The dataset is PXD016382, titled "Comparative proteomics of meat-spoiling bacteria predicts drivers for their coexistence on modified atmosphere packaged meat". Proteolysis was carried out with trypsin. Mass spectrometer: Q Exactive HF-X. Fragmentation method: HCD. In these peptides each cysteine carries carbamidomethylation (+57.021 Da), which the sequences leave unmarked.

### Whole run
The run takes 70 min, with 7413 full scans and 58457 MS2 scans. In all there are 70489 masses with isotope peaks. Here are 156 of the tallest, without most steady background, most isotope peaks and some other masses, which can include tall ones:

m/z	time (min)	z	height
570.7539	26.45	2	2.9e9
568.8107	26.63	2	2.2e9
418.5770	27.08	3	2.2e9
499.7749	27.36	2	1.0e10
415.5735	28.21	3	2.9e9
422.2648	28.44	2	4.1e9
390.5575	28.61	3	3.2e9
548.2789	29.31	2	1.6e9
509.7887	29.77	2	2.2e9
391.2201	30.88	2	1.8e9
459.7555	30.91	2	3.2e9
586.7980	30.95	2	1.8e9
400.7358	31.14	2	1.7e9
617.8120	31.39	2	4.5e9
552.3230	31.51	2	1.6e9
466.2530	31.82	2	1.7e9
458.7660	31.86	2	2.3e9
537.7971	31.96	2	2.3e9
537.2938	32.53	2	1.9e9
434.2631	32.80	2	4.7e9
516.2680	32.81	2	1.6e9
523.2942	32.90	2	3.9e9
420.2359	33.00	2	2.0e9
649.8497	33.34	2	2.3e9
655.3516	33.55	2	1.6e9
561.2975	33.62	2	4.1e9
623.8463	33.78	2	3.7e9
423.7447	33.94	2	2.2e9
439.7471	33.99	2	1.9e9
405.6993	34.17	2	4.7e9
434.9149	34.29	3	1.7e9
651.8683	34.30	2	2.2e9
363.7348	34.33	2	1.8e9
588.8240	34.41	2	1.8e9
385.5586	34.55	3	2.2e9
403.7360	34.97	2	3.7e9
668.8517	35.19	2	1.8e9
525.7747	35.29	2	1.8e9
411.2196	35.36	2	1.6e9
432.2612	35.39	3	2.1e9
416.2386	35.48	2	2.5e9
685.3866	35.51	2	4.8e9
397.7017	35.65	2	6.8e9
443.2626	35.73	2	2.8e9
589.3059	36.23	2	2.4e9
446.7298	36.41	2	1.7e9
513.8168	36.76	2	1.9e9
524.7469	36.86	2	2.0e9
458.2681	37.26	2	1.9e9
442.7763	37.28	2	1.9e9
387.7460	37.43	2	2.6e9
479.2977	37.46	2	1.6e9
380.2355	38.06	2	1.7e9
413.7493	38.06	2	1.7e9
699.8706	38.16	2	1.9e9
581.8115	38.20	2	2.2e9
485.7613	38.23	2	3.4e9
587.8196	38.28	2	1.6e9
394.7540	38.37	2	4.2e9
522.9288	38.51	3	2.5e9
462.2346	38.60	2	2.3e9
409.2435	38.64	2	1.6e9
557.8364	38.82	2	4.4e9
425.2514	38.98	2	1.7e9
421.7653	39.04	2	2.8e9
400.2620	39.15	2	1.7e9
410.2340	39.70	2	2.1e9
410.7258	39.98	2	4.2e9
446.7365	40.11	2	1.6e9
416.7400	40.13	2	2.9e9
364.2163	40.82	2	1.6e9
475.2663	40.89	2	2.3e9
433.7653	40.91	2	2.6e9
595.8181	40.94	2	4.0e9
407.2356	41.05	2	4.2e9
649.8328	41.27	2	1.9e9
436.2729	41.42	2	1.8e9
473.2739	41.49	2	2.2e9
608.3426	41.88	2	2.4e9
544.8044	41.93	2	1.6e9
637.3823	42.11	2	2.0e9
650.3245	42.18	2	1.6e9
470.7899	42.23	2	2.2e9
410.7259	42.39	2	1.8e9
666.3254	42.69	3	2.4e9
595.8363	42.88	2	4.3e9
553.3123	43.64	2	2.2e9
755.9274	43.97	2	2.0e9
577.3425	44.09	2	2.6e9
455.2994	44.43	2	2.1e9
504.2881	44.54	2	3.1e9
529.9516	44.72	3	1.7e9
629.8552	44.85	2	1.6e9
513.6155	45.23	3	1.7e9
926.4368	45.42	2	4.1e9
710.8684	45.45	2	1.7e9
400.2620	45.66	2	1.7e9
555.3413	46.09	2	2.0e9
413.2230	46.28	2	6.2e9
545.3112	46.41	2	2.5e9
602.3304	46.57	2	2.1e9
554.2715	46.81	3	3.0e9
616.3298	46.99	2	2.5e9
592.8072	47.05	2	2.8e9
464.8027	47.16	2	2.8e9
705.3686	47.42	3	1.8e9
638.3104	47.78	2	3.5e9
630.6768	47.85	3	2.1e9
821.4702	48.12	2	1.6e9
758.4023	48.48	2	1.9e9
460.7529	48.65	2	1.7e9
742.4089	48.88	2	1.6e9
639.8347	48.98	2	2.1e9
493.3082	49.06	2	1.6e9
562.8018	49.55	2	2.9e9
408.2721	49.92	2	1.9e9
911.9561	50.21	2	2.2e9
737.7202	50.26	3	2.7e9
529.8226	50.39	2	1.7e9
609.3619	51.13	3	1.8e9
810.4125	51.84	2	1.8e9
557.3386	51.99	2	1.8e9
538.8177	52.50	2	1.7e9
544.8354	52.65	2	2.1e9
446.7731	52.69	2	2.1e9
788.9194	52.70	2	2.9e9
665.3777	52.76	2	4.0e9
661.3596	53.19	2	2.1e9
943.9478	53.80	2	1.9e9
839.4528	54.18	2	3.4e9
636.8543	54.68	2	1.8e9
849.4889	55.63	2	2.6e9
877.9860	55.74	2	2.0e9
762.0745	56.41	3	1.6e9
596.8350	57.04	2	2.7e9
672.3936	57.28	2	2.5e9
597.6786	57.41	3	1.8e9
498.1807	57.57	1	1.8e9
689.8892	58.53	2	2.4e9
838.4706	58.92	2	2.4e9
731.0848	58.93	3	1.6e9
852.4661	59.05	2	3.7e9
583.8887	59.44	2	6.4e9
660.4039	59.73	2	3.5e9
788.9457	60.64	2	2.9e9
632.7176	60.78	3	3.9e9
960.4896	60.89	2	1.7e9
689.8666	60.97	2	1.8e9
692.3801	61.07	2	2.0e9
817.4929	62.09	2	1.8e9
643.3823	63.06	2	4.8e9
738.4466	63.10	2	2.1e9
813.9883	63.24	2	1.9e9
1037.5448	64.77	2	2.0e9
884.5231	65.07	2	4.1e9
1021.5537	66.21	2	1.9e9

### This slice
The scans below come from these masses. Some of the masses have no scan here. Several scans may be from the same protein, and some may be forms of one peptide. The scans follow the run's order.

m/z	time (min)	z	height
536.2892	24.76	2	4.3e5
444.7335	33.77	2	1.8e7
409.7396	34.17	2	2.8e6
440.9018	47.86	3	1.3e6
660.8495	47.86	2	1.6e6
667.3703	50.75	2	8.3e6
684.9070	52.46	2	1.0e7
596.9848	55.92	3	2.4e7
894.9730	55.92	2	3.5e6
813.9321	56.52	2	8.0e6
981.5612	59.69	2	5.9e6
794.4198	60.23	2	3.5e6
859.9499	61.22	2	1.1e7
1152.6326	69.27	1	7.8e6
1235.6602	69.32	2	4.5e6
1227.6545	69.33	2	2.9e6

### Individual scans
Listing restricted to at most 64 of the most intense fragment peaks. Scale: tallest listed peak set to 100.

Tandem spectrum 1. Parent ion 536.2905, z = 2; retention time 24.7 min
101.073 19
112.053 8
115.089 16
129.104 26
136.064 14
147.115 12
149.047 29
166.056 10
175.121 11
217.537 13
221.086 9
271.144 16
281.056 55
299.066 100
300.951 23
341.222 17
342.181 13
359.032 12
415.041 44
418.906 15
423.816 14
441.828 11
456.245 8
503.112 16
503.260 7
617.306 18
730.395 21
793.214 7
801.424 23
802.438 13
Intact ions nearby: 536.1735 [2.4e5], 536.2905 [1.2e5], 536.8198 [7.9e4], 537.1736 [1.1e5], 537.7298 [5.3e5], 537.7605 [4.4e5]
Fragment annotation: 101.073 imm(Q), 115.089 a2, 175.121 y1, 271.144 b3, 342.181 b4, 456.245 y8-H2O²⁺, 503.260 y4, 617.306 y5, 730.395 y6, 801.424 y7
Top hit: AAQALNEQAR (95%)

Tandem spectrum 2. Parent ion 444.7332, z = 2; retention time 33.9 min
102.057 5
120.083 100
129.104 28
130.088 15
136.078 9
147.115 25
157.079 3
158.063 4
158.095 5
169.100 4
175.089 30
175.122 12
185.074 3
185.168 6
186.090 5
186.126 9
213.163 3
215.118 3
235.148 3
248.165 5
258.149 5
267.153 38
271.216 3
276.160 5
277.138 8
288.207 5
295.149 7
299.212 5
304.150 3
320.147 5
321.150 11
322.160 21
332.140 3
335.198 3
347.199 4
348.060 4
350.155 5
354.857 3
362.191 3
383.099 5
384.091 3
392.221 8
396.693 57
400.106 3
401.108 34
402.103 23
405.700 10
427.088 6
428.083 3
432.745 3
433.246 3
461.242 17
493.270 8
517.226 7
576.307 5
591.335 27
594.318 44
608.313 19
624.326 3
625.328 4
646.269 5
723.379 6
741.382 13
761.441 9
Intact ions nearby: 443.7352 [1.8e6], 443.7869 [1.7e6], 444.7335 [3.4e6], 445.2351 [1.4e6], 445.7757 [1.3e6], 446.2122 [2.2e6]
Fragment annotation: 120.083 imm(F), 129.104 y1-H2O, 130.088 y1-NH3, 147.115 y1, 248.165 y2, 267.153 a2, 277.138 b2-H2O, 295.149 b2, 335.198 y3, 362.191 y7-H2O²⁺, 392.221 y4, 493.270 y5, 576.307 y6-H2O, 594.318 y6, 723.379 y7-H2O
Top hit: FFTTGSTK (99%)

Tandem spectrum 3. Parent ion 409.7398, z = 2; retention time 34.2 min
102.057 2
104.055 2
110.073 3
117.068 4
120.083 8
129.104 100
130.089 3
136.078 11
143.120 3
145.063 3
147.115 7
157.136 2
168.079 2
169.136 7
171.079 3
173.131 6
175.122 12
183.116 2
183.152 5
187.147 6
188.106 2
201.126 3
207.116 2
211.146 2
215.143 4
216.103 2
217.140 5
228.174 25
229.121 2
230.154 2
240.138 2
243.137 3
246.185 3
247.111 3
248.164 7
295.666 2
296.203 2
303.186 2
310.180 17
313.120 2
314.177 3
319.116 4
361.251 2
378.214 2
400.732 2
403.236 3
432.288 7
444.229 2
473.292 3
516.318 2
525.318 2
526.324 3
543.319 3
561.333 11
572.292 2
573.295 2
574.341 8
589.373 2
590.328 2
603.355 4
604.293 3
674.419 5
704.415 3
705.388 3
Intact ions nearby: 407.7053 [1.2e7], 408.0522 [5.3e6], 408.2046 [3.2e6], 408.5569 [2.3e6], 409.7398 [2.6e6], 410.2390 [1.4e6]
Fragment annotation: 102.057 imm(E), 117.068 a2, 129.104 y1-H2O, 130.089 y1-NH3, 145.063 b2, 147.115 y1, 230.154 a3, 240.138 b3-H2O, 248.164 y2, 361.251 y3, 400.732 prec-H2O²⁺, 432.288 y4, 543.319 y5-H2O, 561.333 y5, 674.419 y6
Top hit: GSLEAITK (90%)

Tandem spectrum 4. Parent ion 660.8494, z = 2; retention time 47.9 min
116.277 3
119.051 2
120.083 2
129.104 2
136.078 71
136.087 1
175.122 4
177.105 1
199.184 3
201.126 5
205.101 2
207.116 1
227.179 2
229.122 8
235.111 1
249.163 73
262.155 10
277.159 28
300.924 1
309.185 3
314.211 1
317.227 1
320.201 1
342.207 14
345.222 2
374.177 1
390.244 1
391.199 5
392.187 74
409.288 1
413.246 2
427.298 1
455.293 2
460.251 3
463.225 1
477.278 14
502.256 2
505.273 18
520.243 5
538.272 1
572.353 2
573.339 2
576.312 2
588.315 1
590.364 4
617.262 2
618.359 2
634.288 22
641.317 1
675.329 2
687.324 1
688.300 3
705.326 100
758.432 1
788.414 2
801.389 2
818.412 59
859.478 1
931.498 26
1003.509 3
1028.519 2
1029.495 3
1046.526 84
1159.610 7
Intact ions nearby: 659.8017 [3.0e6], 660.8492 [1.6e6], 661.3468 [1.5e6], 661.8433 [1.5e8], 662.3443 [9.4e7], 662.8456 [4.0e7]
Fragment annotation: 120.083 imm(F), 175.122 y1, 177.105 a2, 205.101 b2, 502.256 y8²⁺, 538.272 y4, 675.329 y5, 788.414 y6, 1003.509 y8
Top hit: GFISQLHDTFR (90%)
Likely interfering peptide: YLDLIANEESR/2 at m/z 661.84, with 262.155 y2, 277.159 b2, 391.199 y3, 392.187 b3, 505.273 b4, 520.243 y4, 618.359 b5, 634.288 y5, 705.326 y6, 818.412 y7, 931.498 y8, 1046.526 y9, 1159.610 y10

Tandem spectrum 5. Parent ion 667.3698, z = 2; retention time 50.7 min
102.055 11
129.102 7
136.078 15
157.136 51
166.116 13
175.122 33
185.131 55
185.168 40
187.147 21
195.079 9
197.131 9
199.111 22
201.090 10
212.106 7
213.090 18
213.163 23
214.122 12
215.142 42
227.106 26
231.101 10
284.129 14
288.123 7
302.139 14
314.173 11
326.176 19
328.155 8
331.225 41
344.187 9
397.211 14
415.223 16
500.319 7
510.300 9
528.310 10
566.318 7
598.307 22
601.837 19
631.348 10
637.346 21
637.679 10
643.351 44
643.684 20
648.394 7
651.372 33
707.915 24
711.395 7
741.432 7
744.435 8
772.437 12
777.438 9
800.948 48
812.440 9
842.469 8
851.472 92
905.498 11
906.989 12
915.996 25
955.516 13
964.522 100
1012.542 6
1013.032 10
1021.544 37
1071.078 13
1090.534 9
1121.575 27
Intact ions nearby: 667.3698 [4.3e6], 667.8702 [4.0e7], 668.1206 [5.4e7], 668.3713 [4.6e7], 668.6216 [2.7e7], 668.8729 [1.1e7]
Fragment annotation: 102.055 imm(E), 175.122 y1, 185.168 a2, 213.163 b2, 648.394 y5, 777.438 y6, 905.498 y7, 1121.575 y9
Top hit: VLSEQEFNVLR (90%)
Likely interfering peptide: EIDYTLPYYR/2 at m/z 666.84, with 598.307 y4, 711.395 y5, 812.440 y6, 1090.534 y8

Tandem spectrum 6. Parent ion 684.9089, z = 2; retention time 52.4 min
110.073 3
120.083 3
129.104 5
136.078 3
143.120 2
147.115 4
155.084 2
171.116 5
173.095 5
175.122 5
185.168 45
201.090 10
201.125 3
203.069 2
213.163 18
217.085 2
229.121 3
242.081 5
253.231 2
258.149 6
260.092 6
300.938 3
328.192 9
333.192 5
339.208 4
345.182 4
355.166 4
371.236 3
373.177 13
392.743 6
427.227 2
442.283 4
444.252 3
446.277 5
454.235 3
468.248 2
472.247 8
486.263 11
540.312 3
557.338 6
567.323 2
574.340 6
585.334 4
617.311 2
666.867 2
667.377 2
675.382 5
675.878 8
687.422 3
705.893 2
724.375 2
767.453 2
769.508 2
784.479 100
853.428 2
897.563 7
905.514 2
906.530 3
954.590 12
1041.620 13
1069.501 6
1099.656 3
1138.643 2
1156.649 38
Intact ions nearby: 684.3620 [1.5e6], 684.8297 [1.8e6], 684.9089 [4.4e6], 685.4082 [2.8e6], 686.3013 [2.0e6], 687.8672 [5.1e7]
Fragment annotation: 143.120 int. GL-CO, 171.116 int. GL, 175.122 y1, 185.168 a2, 201.125 int. LS, 203.069 int. DS, 213.163 b2, 242.081 int. DSG-H2O, 258.149 int. SGL, 260.092 int. DSG, 328.192 b3, 333.192 y3, 339.208 int. PIQ, 373.177 int. DSGL, 392.743 y7²⁺, 444.252 a5, 446.277 y4, 454.235 b5-H2O, 472.247 b5, 557.338 a6, 567.323 b6-H2O, 574.340 y5, 585.334 b6, 687.422 y6, 767.453 y7-NH3, 784.479 y7, 897.563 y8, 905.514 b9-H2O, 954.590 y9, 1041.620 y10, 1138.643 y11-H2O, 1156.649 y11
Top hit: LVDSGLPIQLSAR (99%)

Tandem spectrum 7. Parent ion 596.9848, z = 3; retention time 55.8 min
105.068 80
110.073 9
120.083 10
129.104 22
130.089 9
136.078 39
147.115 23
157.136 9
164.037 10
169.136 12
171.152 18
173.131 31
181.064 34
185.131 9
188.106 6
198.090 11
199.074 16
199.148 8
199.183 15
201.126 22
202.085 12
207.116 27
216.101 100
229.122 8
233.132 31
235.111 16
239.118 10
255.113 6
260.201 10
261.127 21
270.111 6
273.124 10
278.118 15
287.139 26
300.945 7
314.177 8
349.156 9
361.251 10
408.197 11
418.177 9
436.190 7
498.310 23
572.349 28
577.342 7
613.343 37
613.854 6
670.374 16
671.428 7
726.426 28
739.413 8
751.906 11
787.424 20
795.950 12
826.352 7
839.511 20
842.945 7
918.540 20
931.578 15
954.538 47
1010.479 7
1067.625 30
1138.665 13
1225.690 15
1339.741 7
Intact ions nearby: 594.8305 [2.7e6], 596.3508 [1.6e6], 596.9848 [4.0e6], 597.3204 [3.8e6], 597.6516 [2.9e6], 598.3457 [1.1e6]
Fragment annotation: 110.073 imm(H), 129.104 y1-H2O, 130.089 y1-NH3, 136.078 imm(Y), 147.115 y1, 157.136 int. AL-CO, 185.131 int. AL, 188.106 a2, 198.090 b2-H2O, 199.074 b2-NH3, 201.126 int. LD-CO, 202.085 int. NS, 207.116 int. AY-CO, 216.101 b2, 229.122 int. LD, 235.111 int. AY, 239.118 int. HT, 255.113 int. NSA-H2O, 260.201 y2, 270.111 b3-NH3, 273.124 int. NSA, 278.118 int. YN, 287.139 b3, 349.156 int. AYN, 361.251 y3, 436.190 int. AYNS, 498.310 y4, 613.343 y5, 670.374 y12²⁺, 726.426 y6, 751.906 y13²⁺, 787.424 y14²⁺, 839.511 y7, 842.945 y15-NH3²⁺, 954.538 y8, 1067.625 y9, 1138.665 y10, 1225.690 y11, 1339.741 y12
Top hit: SQAYNSALDLLDHTIK (99%)

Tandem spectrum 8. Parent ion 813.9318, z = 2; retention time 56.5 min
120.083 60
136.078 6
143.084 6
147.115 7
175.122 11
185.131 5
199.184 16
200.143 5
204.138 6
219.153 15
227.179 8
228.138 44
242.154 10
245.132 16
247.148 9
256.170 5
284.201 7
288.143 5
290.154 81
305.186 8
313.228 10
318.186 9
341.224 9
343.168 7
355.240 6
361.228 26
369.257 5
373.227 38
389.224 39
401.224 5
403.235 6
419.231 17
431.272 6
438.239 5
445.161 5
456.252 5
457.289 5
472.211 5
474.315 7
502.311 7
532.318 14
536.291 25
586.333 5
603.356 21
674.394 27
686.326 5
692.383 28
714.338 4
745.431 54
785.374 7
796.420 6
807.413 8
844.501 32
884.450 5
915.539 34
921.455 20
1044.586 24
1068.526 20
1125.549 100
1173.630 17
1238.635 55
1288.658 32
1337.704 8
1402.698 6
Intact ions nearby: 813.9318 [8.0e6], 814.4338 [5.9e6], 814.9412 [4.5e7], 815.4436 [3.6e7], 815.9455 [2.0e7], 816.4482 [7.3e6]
Fragment annotation: 120.083 imm(F), 136.078 imm(Y), 143.084 b2, 175.122 y1, 219.153 int. FV-CO, 247.148 int. FV, 290.154 b3, 318.186 int. AFV, 361.228 a4, 373.227 y3, 389.224 b4, 431.272 int. AFVL, 474.315 a5, 502.311 b5, 536.291 y4, 692.383 y6, 807.413 y7, 921.455 y8, 1068.526 y9, 1125.549 y10, 1238.635 y11, 1337.704 y12
Top hit: AAFVLGFNDGVYPTR (99%)

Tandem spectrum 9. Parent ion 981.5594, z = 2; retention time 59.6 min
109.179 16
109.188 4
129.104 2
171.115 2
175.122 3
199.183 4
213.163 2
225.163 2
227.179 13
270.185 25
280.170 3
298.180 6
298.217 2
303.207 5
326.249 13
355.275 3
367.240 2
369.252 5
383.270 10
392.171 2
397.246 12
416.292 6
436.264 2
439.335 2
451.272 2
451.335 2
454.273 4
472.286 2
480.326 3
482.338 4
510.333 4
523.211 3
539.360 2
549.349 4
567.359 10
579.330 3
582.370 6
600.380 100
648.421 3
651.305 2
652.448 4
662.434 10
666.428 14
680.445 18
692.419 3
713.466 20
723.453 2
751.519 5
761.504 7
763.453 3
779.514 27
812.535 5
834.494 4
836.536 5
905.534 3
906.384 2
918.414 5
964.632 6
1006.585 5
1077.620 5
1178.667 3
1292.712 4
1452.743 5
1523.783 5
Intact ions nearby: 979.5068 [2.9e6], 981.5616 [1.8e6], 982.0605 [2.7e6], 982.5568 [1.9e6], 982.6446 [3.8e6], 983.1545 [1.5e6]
Fragment annotation: 175.122 y1, 199.183 a2, 227.179 b2, 326.249 b3, 439.335 b4, 451.272 y3, 579.330 y4, 692.419 y5, 763.453 y6, 834.494 y7, 905.534 y8, 1006.585 y9, 1077.620 y10, 1178.667 y11, 1292.712 y12, 1452.743 y13, 1523.783 y14
Top hit: LLVIACNTATAAALQYIR (99%)

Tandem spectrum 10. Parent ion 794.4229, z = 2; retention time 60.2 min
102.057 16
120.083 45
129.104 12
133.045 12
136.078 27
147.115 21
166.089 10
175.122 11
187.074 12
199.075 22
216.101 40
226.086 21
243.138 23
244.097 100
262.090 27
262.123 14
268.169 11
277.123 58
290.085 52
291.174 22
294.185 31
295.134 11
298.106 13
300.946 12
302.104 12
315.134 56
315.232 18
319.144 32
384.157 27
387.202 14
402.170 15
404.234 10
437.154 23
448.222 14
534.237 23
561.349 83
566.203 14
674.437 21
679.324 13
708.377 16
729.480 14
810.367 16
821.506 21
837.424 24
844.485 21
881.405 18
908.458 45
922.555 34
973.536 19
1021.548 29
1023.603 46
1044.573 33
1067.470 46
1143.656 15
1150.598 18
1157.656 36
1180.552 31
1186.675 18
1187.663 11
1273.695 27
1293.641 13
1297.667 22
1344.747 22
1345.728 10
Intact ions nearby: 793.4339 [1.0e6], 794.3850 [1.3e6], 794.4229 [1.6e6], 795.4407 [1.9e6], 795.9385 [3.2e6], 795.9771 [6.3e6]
Fragment annotation: 102.057 imm(E), 120.083 imm(F), 129.104 y1-H2O, 136.078 imm(Y), 147.115 y1, 216.101 a2, 226.086 b2-H2O, 244.097 b2, 268.169 int. PAV, 294.185 y2, 298.106 b3-NH3, 315.134 b3, 384.157 b4-H2O, 402.170 b4, 561.349 y5, 674.437 y6, 821.506 y7, 922.555 y8, 1023.603 y9, 1186.675 y10, 1273.695 y11, 1344.747 y12
Top hit: NEASYTTFLPAVFK (99%)
Likely interfering peptide: CEFELAEFISGER/2 at m/z 793.87, with 175.122 y1, 290.085 b2, 437.154 b3, 448.222 y4, 566.203 b4, 708.377 y6, 837.424 y7, 908.458 y8, 1021.548 y9, 1150.598 y10, 1297.667 y11

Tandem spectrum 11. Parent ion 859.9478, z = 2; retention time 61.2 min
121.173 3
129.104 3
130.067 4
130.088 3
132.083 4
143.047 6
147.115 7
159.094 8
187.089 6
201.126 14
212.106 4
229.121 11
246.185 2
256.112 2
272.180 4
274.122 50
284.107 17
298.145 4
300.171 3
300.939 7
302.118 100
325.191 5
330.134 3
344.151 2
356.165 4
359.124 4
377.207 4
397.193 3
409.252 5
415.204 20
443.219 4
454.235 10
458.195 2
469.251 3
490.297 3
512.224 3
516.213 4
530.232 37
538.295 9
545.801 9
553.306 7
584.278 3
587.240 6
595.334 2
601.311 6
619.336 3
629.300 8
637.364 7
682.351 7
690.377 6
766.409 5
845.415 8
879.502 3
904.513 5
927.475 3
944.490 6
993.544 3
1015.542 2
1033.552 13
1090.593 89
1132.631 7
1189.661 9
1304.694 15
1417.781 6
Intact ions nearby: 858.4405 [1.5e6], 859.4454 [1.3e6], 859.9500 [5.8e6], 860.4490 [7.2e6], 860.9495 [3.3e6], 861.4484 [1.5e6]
Fragment annotation: 129.104 y1-H2O, 130.088 y1-NH3, 147.115 y1, 159.094 imm(W), 201.126 int. LD-CO, 212.106 int. PN, 229.121 int. LD, 246.185 y2, 274.122 a2, 284.107 b2-H2O, 302.118 b2, 325.191 int. PNL, 397.193 b3-H2O, 409.252 y3, 415.204 b3, 454.235 int. PNLE, 512.224 b4-H2O, 530.232 b4, 538.295 y4, 545.801 y9²⁺, 553.306 int. PNLEV, 595.334 y10²⁺, 601.311 a5, 629.300 b5, 637.364 y5, 682.351 int. PNLEVE, 766.409 y6, 879.502 y7, 993.544 y8, 1090.593 y9, 1189.661 y10, 1304.694 y11, 1417.781 y12
Top hit: DWLDVPNLEVEYVK (99%)

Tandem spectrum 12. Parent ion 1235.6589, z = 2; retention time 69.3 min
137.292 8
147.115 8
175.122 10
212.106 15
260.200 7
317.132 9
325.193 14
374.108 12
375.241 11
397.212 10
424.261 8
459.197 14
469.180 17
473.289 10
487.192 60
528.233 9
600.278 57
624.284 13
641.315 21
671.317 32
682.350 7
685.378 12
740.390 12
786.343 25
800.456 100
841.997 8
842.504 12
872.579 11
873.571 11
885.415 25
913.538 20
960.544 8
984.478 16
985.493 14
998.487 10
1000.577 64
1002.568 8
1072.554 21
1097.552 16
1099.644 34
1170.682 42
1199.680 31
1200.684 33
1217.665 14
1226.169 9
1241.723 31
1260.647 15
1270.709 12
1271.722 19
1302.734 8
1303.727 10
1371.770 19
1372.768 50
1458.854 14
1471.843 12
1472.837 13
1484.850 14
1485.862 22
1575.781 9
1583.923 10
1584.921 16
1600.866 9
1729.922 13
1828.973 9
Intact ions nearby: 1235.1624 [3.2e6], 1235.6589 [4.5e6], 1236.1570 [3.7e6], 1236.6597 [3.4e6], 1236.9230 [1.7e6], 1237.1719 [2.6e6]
Fragment annotation: 175.122 y1, 375.241 y3, 424.261 b4, 685.378 y5, 1072.554 y19²⁺, 1260.647 y10, 1575.781 y13
Top hit: VINPGLETASEVSM[Oxidation]LLDYFSLR (90%)

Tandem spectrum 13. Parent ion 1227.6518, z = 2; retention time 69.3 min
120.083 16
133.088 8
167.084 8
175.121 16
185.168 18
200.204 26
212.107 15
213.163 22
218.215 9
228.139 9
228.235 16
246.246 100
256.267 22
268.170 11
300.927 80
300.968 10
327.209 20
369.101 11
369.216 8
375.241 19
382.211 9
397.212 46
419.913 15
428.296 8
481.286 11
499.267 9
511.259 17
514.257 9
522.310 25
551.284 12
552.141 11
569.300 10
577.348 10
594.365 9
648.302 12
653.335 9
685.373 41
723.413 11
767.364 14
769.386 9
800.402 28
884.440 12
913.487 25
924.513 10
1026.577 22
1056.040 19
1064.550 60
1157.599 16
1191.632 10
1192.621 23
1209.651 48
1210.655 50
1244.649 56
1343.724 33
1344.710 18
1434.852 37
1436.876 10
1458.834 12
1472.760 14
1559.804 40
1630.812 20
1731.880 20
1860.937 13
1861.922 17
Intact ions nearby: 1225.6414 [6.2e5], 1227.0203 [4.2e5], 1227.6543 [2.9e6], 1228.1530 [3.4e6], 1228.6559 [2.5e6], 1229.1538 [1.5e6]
Against scan 12, this peptide measures about 16.01 Da lighter. Shared peaks include scan 12's y1, y3 and y5. Shifted by that mass, divided by the ion's charge: scan 12's y10 to 1244.649, y19²⁺ to 1064.550.
Fragment annotation: 120.083 imm(F), 175.121 y1, 185.168 a2, 212.107 int. NP, 213.163 b2, 228.139 int. IN, 268.170 int. PGL, 327.209 b3, 375.241 y3, 382.211 int. INPG, 397.212 int. PGLE, 481.286 b5, 511.259 int. YFSL, 522.310 y4, 569.300 int. PGLETA, 577.348 b6-NH3, 594.365 b6, 685.373 y5, 723.413 b7, 800.402 y6, 913.487 y7, 1026.577 y8, 1056.040 y19-NH3²⁺, 1064.550 y19²⁺, 1157.599 y9, 1192.621 b12-H2O, 1210.655 b12, 1244.649 y10, 1343.724 y11, 1472.760 y12, 1559.804 y13, 1630.812 y14, 1731.880 y15, 1860.937 y16
Top hit: VINPGLETASEVSMLLDYFSLR (99%)

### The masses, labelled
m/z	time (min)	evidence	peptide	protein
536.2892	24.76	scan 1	AAQALNEQAR	addB
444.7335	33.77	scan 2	FFTTGSTK	murI
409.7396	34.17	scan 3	GSLEAITK	addB
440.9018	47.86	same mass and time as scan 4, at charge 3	GFISQLHDTFR	addB
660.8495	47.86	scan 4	GFISQLHDTFR	addB
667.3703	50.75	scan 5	VLSEQEFNVLR	addB
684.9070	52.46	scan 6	LVDSGLPIQLSAR	addB
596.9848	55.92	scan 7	SQAYNSALDLLDHTIK	murI
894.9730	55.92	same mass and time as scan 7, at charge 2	SQAYNSALDLLDHTIK	murI
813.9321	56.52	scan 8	AAFVLGFNDGVYPTR	addB
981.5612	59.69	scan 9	LLVIACNTATAAALQYIR	murI
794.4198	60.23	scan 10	NEASYTTFLPAVFK	addB
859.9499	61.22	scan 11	DWLDVPNLEVEYVK	murI
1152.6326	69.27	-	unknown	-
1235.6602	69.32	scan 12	VINPGLETASEVSM[Oxidation]LLDYFSLR	murI
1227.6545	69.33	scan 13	VINPGLETASEVSMLLDYFSLR	murI

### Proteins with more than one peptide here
- Scans 1, 3, 4, 5, 6, 8 and 10: 7 peptides of Helicase-exonuclease AddAB subunit AddB (addB, A0A1D2LUC4). These scans cover residues 117-127, 343-356, 381-388, 595-609, 624-636, 891-900 and 1074-1084 of its 1160 residues.
- Scans 2, 7, 9, 11, 12 and 13: 5 peptides of Glutamate racemase (murI, A0A1D2LZX2). These scans cover residues 67-84, 122-137, 203-224, 235-242 and 250-263 of its 269 residues.